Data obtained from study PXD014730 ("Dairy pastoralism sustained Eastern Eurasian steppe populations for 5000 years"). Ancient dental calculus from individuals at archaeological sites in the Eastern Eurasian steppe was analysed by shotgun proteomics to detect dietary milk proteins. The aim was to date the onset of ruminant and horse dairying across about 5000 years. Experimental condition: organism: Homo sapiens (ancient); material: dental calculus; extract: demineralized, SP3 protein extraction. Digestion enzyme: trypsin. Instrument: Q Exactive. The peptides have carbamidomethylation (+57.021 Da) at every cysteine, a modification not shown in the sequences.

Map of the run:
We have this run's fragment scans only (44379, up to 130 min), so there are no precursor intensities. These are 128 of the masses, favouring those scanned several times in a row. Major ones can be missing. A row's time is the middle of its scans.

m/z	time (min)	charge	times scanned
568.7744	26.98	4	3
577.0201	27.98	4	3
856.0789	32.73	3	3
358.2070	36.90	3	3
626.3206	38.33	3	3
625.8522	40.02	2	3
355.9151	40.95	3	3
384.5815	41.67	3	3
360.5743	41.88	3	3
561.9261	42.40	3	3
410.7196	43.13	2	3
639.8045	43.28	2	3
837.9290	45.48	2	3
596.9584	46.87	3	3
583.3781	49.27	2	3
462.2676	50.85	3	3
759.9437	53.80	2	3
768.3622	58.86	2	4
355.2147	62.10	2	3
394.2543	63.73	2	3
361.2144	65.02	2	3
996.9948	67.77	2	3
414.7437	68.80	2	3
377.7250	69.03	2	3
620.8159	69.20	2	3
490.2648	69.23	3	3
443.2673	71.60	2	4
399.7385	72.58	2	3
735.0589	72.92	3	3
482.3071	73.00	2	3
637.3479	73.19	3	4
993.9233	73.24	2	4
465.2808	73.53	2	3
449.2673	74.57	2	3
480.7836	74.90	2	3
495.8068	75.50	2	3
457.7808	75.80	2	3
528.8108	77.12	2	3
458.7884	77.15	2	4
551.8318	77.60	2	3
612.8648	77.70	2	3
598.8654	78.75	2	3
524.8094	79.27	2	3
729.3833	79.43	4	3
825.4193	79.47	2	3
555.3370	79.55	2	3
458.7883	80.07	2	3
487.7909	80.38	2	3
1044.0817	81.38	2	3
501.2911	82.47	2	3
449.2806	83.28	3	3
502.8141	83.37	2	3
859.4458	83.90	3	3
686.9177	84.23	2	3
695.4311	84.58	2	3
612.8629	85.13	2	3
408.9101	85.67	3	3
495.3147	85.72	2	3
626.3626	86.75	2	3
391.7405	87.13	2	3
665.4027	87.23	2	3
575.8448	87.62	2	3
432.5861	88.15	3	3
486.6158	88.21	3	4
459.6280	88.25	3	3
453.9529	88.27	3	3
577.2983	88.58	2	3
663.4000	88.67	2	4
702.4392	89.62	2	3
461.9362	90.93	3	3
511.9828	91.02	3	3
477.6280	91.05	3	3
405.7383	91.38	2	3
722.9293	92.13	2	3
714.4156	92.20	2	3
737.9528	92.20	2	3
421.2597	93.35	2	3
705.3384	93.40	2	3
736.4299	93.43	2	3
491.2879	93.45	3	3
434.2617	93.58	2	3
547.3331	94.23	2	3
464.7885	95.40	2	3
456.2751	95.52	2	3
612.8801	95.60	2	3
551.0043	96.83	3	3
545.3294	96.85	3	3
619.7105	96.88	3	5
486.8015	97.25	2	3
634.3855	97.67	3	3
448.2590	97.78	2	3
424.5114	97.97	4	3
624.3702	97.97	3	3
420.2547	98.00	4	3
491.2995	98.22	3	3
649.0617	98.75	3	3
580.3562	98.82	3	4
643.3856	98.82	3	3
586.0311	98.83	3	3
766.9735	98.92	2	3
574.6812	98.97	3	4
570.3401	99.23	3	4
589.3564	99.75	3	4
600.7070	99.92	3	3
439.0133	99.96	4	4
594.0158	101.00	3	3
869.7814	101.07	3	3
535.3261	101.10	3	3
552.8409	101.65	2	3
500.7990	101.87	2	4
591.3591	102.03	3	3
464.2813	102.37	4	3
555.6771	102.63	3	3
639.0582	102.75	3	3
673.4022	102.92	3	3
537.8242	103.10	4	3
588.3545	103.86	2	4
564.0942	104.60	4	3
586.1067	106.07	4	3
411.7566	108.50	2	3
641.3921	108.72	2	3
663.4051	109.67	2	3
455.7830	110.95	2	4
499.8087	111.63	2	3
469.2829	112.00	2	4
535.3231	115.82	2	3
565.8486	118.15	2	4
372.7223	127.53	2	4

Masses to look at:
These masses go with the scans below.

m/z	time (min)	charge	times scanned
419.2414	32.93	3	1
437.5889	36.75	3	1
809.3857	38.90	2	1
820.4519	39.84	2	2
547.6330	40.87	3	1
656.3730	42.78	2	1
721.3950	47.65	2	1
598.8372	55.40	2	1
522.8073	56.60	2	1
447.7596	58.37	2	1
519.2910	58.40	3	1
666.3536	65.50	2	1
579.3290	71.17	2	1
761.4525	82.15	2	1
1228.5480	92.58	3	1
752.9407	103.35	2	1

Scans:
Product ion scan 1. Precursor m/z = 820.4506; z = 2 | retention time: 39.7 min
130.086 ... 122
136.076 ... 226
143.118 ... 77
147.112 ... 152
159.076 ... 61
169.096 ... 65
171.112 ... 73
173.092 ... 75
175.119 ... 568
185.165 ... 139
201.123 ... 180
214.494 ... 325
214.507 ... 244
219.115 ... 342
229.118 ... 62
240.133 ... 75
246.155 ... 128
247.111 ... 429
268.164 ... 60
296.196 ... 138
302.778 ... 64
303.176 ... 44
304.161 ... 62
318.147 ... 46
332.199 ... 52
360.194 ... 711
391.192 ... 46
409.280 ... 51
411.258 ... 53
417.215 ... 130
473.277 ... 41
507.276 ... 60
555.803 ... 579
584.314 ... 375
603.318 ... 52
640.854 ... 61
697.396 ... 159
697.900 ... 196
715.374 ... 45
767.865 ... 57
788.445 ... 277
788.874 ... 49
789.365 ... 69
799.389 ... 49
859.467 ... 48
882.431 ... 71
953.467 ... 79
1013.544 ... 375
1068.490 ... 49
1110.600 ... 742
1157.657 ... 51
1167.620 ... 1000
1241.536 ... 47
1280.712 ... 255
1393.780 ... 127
Annotated peaks: 143.118 is internal LG-28, 159.076 is internal GT, 171.112 is internal LG, 175.119 is y(1), 219.115 is a(2), 246.155 is y(2), 247.111 is b(2), 268.164 is internal LGP, 296.196 is b(3)-64, 332.199 is a(3), 360.194 is b(3), 409.280 is b(4)-64, 473.277 is b(4), 507.276 is y(11)^2+, 555.803 is y(12)^2+, 584.314 is y(13)^2+, 603.318 is y(6), 640.854 is y(14)^2+, 697.396 is y(15)^2+, 697.900 is y(15)^2+ isotope, 788.445 is precursor-64^2+, 859.467 is y(9), 1013.544 is y(11), 1110.600 is y(12), 1167.620 is y(13), 1280.712 is y(14), 1393.780 is y(15)
Likeliest peptide: M[Oxidation]VLLGPPGAGKGTQAAR [0.99]

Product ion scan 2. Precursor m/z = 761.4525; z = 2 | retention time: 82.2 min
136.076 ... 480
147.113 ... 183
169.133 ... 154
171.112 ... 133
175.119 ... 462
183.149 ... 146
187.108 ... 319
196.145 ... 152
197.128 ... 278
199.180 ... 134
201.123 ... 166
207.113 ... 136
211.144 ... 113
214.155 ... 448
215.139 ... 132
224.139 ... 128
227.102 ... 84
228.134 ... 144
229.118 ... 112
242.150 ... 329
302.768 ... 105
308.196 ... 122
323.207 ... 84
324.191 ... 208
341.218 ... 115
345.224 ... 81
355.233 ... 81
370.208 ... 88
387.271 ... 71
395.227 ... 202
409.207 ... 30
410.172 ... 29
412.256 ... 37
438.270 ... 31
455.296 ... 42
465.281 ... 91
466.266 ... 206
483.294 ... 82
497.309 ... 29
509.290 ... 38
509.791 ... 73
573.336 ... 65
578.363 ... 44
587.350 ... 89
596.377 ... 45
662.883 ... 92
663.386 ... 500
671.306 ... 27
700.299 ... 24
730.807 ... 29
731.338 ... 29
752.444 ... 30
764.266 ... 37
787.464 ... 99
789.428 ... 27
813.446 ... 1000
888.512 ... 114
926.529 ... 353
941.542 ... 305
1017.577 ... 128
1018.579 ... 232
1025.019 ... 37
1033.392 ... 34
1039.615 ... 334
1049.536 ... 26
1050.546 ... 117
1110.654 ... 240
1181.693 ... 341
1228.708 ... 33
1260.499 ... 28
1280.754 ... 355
Annotated peaks: 171.112 is internal VA, 175.119 is y(1), 183.149 is internal LP-28, 211.144 is internal LP, 214.155 is a(2), 224.139 is b(2)-18, 227.102 is internal PE, 242.150 is b(2), 323.207 is b(3)-18, 324.191 is b(3)-17, 341.218 is b(3), 355.233 is internal IVAA, 387.271 is y(3), 395.227 is b(4)-17, 412.256 is b(4), 455.296 is a(5), 465.281 is b(5)-18, 466.266 is b(5)-17, 483.294 is b(5), 578.363 is b(6)-18, 587.350 is y(5), 596.377 is b(6), 752.444 is precursor-18^2+, 813.446 is y(7), 926.529 is y(8), 1039.615 is y(9), 1110.654 is y(10), 1181.693 is y(11), 1280.754 is y(12)
Likeliest peptide: QIVAALLPEAELVR [0.99]

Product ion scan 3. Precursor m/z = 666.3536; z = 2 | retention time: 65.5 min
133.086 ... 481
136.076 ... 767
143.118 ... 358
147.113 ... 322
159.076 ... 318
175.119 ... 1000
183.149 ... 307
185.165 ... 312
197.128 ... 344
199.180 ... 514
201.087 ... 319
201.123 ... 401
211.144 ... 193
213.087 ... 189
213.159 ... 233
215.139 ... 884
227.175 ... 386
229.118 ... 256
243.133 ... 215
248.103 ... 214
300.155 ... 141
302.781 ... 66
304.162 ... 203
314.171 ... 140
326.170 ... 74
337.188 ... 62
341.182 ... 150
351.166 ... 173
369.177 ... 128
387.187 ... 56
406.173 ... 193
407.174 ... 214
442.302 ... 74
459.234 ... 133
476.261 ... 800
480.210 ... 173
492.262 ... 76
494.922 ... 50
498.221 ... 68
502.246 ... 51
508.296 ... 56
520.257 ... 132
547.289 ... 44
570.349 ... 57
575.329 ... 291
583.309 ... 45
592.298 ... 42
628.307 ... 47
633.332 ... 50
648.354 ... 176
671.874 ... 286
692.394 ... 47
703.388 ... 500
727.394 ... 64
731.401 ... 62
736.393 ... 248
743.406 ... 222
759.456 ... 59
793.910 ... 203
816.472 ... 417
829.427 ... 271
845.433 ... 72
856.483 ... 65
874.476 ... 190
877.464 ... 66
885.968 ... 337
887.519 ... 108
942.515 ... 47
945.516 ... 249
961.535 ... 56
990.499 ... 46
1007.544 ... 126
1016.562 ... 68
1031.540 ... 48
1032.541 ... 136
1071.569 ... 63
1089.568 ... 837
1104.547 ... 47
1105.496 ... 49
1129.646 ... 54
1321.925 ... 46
Annotated peaks: 175.119 is y(1), 215.139 is a(2), 243.133 is b(2), 300.155 is b(3), 369.177 is b(4)-18, 387.187 is b(4), 459.234 is y(4)-17, 476.261 is y(4), 498.221 is b(5)-18, 575.329 is y(5), 703.388 is y(6), 816.472 is y(7), 945.516 is y(8), 1032.541 is y(9), 1089.568 is y(10)
Likeliest peptide: EIGSQ[Deamidated]IQVPGFR [0.99]

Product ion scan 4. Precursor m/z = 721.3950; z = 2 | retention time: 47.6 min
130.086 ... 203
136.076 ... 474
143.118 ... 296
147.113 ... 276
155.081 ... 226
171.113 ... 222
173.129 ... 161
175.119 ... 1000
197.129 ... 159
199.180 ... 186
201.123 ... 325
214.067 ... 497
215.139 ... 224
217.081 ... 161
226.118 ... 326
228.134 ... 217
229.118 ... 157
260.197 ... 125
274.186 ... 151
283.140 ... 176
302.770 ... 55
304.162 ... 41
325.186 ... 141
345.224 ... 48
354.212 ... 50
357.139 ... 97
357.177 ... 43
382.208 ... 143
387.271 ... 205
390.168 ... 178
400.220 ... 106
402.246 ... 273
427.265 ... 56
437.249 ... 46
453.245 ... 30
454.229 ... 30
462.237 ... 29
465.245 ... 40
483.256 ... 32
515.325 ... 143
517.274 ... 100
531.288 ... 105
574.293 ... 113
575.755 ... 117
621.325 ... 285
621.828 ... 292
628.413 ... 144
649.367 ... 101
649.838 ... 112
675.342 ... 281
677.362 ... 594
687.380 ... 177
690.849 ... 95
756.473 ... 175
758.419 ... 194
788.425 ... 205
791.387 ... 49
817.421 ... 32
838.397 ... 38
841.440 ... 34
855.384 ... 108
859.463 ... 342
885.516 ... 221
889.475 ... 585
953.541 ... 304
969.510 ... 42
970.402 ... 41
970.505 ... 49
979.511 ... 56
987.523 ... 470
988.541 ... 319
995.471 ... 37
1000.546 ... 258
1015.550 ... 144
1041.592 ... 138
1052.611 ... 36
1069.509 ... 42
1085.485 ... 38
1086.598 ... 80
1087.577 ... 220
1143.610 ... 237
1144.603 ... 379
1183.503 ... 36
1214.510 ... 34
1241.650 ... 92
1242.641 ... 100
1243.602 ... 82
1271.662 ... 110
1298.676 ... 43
Annotated peaks: 143.118 is a(2), 171.113 is b(2), 175.119 is y(1), 228.134 is b(3), 357.177 is internal EIN, 400.220 is internal VQTA, 402.246 is y(3), 437.249 is b(6)-18, 531.288 is y(4), 687.380 is y(6), 758.419 is y(7), 859.463 is y(8), 969.510 is y(9)-18, 970.505 is y(9)-18 isotope, 987.523 is y(9), 1086.598 is y(10), 1143.610 is y(11), 1271.662 is y(13)
Likeliest peptide: GLGAGVQTAGVEINR [0.99]

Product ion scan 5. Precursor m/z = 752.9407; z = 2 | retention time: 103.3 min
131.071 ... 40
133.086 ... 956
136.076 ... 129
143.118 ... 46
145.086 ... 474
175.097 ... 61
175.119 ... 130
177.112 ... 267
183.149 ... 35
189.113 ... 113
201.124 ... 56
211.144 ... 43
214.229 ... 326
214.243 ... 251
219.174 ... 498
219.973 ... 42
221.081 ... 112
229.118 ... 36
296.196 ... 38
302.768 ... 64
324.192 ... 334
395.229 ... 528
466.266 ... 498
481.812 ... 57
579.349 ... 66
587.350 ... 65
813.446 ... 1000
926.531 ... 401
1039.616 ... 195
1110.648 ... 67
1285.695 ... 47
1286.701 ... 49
Relative to scan 2, this peptide measures about 17.02 Da lighter. Shared peaks include scan 2's y(1), y(5), y(7), y(8), y(9) and y(10). Moved by the same mass: that scan's b(3) to 324.192, b(4) to 395.229, b(5) to 466.266, b(6) to 579.349.
Annotated peaks: 175.119 is y(1), 183.149 is internal LP-28, 211.144 is internal LP, 296.196 is a(3), 324.192 is b(3), 395.229 is b(4), 466.266 is b(5), 579.349 is b(6), 587.350 is y(5), 813.446 is y(7), 926.531 is y(8), 1039.616 is y(9), 1110.648 is y(10)
Likeliest peptide: [Gln->pyro-Glu]-QIVAALLPEAELVR [0.99]

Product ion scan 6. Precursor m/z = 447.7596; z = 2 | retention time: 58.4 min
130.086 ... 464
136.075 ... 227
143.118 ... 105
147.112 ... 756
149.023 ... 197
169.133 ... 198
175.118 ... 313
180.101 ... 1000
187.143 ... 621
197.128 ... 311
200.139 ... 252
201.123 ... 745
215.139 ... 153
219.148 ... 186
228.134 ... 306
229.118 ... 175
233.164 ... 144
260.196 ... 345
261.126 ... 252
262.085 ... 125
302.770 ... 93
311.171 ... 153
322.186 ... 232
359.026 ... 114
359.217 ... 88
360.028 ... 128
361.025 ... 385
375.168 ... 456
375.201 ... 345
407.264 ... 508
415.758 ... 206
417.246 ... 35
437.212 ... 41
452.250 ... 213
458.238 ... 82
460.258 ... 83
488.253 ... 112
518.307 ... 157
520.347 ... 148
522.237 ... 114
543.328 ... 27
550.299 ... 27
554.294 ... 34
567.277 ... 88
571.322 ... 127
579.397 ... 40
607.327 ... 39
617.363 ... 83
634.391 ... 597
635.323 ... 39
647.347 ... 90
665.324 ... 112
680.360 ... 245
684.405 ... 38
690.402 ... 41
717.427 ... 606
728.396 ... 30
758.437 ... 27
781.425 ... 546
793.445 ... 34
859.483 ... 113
Annotated peaks: 130.086 is y(1)-17, 147.112 is y(1), 197.128 is b(2)-64, 260.196 is y(2), 261.126 is b(2), 311.171 is b(3)-64, 375.168 is b(3), 375.201 is internal NIF, 407.264 is y(3), 415.758 is precursor-64^2+, 460.258 is a(4), 488.253 is b(4), 520.347 is y(4), 522.237 is internal M[Oxidation]NIF, 571.322 is b(5)-64, 607.327 is a(5), 617.363 is y(5)-17, 634.391 is y(5), 635.323 is b(5), 684.405 is b(6)-64, 717.427 is y(6)-64, 781.425 is y(6)
Likeliest peptide: LM[Oxidation]NIFLK [0.99]

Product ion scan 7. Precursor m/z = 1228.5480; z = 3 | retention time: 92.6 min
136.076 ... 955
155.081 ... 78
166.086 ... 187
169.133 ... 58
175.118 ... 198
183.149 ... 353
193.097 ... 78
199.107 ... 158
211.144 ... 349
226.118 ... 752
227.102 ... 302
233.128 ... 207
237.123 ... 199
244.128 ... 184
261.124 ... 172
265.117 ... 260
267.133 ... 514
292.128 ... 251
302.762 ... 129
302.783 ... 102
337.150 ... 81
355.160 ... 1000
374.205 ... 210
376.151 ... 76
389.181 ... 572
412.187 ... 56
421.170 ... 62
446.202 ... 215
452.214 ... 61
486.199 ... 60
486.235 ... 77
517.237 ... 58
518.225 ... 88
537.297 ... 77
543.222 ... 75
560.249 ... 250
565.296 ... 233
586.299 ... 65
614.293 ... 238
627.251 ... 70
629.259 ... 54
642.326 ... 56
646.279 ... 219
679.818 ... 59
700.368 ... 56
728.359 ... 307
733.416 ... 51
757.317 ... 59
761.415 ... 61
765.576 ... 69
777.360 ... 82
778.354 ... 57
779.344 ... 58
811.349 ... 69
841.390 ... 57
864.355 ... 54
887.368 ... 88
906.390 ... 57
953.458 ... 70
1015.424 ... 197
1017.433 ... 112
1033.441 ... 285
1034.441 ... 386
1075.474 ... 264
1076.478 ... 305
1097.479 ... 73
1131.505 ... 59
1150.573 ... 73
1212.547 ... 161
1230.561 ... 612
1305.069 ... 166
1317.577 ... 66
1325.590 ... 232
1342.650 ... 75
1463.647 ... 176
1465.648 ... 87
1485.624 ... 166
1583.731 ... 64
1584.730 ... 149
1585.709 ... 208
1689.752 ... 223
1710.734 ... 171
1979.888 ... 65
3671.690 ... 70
Annotated peaks: no ion series assigned
Likeliest peptide: unknown

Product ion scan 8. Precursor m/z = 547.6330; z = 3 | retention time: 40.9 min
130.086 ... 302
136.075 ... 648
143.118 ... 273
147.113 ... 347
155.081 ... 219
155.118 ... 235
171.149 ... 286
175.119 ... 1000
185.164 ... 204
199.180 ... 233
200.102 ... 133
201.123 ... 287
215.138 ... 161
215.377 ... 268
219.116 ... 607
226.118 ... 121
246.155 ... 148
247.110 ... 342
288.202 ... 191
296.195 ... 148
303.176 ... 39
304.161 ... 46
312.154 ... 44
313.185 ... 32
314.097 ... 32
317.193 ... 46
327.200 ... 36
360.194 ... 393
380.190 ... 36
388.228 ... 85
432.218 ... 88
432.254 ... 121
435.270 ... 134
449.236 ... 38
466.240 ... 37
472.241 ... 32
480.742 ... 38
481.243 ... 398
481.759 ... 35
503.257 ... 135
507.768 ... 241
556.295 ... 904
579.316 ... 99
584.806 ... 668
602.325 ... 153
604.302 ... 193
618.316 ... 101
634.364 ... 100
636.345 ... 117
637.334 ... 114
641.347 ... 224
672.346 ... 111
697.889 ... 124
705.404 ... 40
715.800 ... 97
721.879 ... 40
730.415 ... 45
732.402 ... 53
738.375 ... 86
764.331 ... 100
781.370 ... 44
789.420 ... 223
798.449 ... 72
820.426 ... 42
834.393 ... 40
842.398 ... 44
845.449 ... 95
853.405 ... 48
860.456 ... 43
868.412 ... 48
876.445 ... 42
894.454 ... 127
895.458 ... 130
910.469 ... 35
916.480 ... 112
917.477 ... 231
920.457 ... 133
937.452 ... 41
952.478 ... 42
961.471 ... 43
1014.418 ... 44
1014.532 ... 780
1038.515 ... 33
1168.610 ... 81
Relative to scan 1, this peptide measures about 0.99 Da heavier. The peaks in common include that scan's b(2), b(3), y(1) and y(2). Shifted by that mass, divided by the ion's charge: that scan's y(6) to 604.302, y(9) to 860.456, y(11) to 1014.532, y(11)^2+ to 507.768, y(12)^2+ to 556.295.
Annotated peaks: 155.081 is internal GP, 175.119 is y(1), 219.116 is a(2), 226.118 is internal PGA, 246.155 is y(2), 247.110 is b(2), 296.195 is b(3)-64, 317.193 is y(3), 360.194 is b(3), 380.190 is internal PPGAG, 507.768 is y(11)^2+, 556.295 is y(12)^2+, 584.806 is y(13)^2+, 604.302 is y(6), 641.347 is y(14)^2+, 697.889 is y(15)^2+, 732.402 is y(7), 789.420 is y(8), 860.456 is y(9), 917.477 is y(10), 1014.532 is y(11), 1168.610 is y(13)
Likeliest peptide: M[Oxidation]VLLGPPGAGKGTQ[Deamidated]AAR [0.95]

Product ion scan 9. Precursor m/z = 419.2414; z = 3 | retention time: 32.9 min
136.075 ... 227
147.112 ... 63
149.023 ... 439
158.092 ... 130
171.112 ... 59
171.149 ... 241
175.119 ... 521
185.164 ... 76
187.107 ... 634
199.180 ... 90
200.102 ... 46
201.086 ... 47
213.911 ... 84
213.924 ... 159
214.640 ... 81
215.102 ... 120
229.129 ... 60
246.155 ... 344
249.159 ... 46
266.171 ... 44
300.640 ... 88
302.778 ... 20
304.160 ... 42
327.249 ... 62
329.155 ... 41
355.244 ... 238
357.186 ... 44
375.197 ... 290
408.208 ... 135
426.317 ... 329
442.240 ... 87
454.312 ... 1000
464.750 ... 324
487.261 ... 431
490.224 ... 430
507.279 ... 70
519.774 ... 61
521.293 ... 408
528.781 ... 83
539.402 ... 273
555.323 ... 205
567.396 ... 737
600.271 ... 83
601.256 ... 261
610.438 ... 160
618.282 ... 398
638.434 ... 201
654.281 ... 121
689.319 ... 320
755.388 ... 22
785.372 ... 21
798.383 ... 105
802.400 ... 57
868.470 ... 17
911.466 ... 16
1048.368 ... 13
Annotated peaks: 158.092 is y(1)-17, 175.119 is y(1), 200.102 is internal AQ, 201.086 is internal EA, 229.129 is y(2)-17, 246.155 is y(2), 300.640 is y(5)-18^2+, 327.249 is a(3), 355.244 is b(3), 357.186 is y(3)-18, 375.197 is y(3), 426.317 is a(4), 454.312 is b(4), 490.224 is y(4), 539.402 is a(5), 567.396 is b(5), 600.271 is y(5)-18, 601.256 is y(5)-17, 610.438 is a(6), 618.282 is y(5), 638.434 is b(6), 689.319 is y(6), 785.372 is y(7)-17, 802.400 is y(7)
Likeliest peptide: RVVVLAQDEAR [0.99]

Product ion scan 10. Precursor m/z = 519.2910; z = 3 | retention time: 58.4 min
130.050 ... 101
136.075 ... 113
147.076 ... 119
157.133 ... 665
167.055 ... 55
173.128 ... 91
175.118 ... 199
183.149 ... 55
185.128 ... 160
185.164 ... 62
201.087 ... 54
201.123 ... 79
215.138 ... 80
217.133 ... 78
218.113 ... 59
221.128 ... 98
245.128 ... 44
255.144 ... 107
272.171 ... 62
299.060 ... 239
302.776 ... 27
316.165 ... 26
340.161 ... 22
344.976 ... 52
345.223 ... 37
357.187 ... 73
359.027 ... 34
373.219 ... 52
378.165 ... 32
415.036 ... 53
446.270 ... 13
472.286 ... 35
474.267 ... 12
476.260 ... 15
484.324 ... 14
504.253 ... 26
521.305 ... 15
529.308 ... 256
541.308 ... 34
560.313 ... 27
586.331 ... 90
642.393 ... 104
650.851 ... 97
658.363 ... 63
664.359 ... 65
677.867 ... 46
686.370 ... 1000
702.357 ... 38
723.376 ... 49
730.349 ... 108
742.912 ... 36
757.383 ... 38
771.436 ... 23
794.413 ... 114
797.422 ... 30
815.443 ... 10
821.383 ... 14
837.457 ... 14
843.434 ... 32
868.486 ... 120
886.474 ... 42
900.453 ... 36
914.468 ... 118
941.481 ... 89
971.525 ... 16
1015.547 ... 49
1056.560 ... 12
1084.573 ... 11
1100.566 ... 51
Annotated peaks: 157.133 is a(2), 173.128 is internal VT-28, 175.118 is y(1), 185.128 is b(2), 201.087 is internal AE, 201.123 is internal VT, 217.133 is internal FP-28, 245.128 is internal FP, 255.144 is y(2)-17, 272.171 is y(2), 357.187 is internal AER, 373.219 is y(3), 472.286 is y(4), 504.253 is internal AERF, 529.308 is y(5), 541.308 is b(5), 586.331 is y(10)^2+, 642.393 is y(6), 650.851 is y(11)^2+, 686.370 is y(12)^2+, 742.912 is y(13)^2+, 771.436 is y(7), 868.486 is y(8), 886.474 is a(8), 914.468 is b(8), 1015.547 is y(9), 1084.573 is b(10)
Likeliest peptide: AIAERFPELGVTPR [0.99]

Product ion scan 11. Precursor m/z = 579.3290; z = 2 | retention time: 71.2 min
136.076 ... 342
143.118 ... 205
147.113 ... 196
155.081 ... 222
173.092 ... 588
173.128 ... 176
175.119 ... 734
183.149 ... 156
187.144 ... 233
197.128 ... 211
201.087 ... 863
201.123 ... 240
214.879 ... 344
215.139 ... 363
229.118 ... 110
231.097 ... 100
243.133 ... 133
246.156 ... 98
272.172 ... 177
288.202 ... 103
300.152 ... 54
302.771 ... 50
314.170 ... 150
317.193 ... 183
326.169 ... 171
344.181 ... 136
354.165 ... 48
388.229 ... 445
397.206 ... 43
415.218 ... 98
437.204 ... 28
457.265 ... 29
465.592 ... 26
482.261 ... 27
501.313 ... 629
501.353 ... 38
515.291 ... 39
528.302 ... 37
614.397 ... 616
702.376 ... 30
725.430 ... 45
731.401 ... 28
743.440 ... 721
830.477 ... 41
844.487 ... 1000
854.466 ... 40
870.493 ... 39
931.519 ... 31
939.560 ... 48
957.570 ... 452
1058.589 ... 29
Annotated peaks: no ion series assigned
Likeliest peptide: not identified

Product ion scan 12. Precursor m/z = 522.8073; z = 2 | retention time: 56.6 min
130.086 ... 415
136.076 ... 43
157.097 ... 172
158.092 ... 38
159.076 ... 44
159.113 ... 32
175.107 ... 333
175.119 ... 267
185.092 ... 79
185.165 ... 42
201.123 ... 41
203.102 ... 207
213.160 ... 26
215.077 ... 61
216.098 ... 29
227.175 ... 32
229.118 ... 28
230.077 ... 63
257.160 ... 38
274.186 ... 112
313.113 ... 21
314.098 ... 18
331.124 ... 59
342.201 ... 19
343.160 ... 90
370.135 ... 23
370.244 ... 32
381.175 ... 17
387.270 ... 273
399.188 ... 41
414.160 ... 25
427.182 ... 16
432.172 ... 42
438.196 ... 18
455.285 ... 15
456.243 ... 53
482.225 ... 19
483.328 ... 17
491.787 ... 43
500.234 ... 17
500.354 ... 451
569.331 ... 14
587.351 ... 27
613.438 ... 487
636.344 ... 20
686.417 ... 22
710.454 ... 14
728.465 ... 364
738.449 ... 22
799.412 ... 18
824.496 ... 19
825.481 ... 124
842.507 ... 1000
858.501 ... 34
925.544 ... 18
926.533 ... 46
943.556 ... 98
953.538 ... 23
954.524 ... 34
Annotated peaks: 158.092 is y(1)-17, 175.107 is a(2), 175.119 is y(1), 185.092 is b(2)-18, 185.165 is internal LV-28, 201.123 is internal DL-28, 203.102 is b(2), 213.160 is internal LV, 216.098 is internal TN, 227.175 is internal LL, 229.118 is internal DL, 230.077 is internal ND, 257.160 is y(2)-17, 274.186 is y(2), 313.113 is internal TND-18, 331.124 is internal TND, 342.201 is internal DLL, 343.160 is internal NDL, 370.244 is y(3)-17, 387.270 is y(3), 414.160 is b(4)-18, 432.172 is b(4), 455.285 is internal DLLL, 456.243 is internal NDLL, 483.328 is y(4)-17, 500.354 is y(4), 613.438 is y(5), 710.454 is y(6)-18, 728.465 is y(6), 824.496 is y(7)-18, 825.481 is y(7)-17, 842.507 is y(7), 925.544 is y(8)-18, 926.533 is y(8)-17, 943.556 is y(8)
Likeliest peptide: TTNDLLLVR [0.99]

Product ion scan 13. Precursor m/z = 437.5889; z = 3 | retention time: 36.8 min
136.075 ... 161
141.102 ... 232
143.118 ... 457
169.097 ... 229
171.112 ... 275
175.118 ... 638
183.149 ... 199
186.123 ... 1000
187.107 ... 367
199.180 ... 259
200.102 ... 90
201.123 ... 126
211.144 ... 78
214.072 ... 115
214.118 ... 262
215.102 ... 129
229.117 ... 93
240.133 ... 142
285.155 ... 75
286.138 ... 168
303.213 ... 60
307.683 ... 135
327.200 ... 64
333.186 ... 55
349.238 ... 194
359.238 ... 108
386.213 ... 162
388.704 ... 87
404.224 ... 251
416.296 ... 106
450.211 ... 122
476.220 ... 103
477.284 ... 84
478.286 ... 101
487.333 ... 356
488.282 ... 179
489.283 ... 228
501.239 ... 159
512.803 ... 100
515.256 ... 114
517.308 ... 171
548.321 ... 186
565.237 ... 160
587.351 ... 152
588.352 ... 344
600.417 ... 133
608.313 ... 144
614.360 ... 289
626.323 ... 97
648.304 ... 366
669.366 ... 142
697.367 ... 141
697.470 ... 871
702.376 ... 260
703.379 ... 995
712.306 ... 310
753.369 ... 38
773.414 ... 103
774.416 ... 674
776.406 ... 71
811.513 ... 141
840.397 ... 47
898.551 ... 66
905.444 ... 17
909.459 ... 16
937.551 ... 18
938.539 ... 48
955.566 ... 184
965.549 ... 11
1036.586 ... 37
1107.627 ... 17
Annotated peaks: 175.118 is y(1), 186.123 is a(2), 200.102 is internal AAG, 214.118 is b(2), 285.155 is b(3), 303.213 is y(2), 349.238 is y(6)^2+, 416.296 is y(3), 478.286 is y(9)^2+, 487.333 is y(4), 600.417 is y(5), 697.470 is y(6), 811.513 is y(7), 898.551 is y(8), 937.551 is y(9)-18, 938.539 is y(9)-17, 955.566 is y(9)
Likeliest peptide: NVAAGSNPIALKR [0.99]

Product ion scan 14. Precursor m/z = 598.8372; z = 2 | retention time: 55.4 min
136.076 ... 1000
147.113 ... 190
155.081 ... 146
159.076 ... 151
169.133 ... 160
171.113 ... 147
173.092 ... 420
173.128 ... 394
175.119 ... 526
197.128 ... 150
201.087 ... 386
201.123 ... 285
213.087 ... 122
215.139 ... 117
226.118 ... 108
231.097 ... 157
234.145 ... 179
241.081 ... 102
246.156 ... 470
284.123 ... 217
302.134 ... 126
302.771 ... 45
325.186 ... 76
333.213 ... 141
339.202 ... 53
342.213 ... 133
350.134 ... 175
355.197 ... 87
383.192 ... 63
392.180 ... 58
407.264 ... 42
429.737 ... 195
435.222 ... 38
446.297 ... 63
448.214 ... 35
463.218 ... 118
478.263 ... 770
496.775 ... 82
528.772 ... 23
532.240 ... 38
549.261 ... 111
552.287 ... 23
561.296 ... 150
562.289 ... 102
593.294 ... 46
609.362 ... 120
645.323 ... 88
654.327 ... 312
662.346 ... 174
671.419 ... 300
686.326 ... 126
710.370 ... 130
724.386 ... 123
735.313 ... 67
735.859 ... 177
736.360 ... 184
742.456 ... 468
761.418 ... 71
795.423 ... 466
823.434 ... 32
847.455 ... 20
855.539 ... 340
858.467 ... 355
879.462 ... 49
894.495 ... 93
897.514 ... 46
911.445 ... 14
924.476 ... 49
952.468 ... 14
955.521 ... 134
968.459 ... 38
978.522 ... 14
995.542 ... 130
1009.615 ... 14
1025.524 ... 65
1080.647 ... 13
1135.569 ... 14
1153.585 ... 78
Annotated peaks: 175.119 is y(1), 246.156 is y(2), 339.202 is b(4), 407.264 is internal LPPV, 429.737 is y(8)^2+, 448.214 is y(4), 478.263 is y(9)^2+, 532.240 is y(5)-17, 549.261 is y(5), 645.323 is y(6)-17, 662.346 is y(6), 761.418 is y(7), 858.467 is y(8), 955.521 is y(9)
Likeliest peptide: AGLPPVLTSDAR [0.99]

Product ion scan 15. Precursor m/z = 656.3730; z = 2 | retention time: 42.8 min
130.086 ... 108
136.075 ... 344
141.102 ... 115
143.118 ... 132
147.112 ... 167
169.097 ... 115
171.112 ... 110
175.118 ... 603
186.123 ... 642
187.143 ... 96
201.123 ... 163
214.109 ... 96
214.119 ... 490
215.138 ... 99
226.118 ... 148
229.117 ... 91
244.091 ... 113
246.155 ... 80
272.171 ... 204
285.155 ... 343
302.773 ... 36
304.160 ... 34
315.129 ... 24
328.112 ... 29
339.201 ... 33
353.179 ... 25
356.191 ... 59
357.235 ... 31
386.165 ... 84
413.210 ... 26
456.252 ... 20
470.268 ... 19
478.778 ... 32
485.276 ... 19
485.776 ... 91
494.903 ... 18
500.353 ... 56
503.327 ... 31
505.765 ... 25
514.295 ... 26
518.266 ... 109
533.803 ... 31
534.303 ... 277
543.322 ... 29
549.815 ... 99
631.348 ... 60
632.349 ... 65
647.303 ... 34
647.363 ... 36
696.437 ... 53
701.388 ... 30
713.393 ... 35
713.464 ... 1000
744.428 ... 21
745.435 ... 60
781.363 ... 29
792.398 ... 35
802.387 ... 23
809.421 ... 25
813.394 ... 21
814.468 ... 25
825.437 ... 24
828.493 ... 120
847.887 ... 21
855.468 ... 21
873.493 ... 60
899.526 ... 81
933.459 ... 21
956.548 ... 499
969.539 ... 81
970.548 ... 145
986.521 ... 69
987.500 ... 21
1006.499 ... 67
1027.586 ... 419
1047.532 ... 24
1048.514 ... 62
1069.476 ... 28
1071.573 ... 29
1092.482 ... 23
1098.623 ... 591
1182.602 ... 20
Annotated peaks: 143.118 is internal VA-28, 171.112 is internal VA, 175.118 is y(1), 186.123 is a(2), 214.119 is b(2), 285.155 is b(3), 356.191 is b(4), 413.210 is b(5), 470.268 is y(9)-17^2+, 478.778 is y(9)^2+, 514.295 is y(10)^2+, 549.815 is y(11)^2+, 647.363 is precursor-18^2+, 899.526 is y(8), 956.548 is y(9), 1027.586 is y(10), 1098.623 is y(11)
Likeliest peptide: NVAAGSN[Deamidated]PIALKR [0.45]

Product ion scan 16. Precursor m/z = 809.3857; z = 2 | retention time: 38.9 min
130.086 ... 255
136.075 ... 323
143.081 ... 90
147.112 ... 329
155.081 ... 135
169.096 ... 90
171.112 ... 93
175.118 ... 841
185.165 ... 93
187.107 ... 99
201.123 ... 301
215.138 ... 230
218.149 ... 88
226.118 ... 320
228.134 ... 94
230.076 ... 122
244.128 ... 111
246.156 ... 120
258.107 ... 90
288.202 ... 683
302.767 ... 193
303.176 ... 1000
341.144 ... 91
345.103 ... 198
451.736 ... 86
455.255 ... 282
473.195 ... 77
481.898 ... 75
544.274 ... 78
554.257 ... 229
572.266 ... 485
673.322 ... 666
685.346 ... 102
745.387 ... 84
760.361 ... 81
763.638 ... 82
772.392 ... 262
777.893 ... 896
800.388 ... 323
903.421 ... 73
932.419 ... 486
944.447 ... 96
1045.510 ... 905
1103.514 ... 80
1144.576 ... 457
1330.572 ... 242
Annotated peaks: 169.096 is internal PA, 175.118 is y(1), 230.076 is b(3), 244.128 is internal DK, 303.176 is y(2), 345.103 is b(4), 473.195 is b(5), 544.274 is a(6), 554.257 is b(6)-18, 572.266 is b(6), 673.322 is y(6), 685.346 is b(7), 772.392 is y(7), 932.419 is y(8), 944.447 is b(9), 1045.510 is y(9), 1144.576 is y(10)
Likeliest peptide: GGDDKVLCVPASDQR via the M+1 peak [0.50] or GGDDKVLCVPSADQR via the M+1 peak [0.40]
Another sequence also explains some of the peaks.

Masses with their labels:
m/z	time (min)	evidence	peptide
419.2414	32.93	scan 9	RVVVLAQDEAR
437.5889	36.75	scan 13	NVAAGSNPIALKR
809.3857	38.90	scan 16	GGDDKVLCVPASDQR via the M+1 peak (uncertain)
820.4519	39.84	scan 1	M[Oxidation]VLLGPPGAGKGTQAAR
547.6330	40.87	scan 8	M[Oxidation]VLLGPPGAGKGTQ[Deamidated]AAR
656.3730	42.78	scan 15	NVAAGSN[Deamidated]PIALKR (only a guess)
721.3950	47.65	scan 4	GLGAGVQTAGVEINR
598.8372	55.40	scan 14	AGLPPVLTSDAR
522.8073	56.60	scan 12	TTNDLLLVR
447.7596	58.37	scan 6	LM[Oxidation]NIFLK
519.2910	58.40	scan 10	AIAERFPELGVTPR
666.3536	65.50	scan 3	EIGSQ[Deamidated]IQVPGFR
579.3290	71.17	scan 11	unassigned
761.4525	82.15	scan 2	QIVAALLPEAELVR
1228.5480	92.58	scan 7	unassigned
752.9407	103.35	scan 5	[Gln->pyro-Glu]-QIVAALLPEAELVR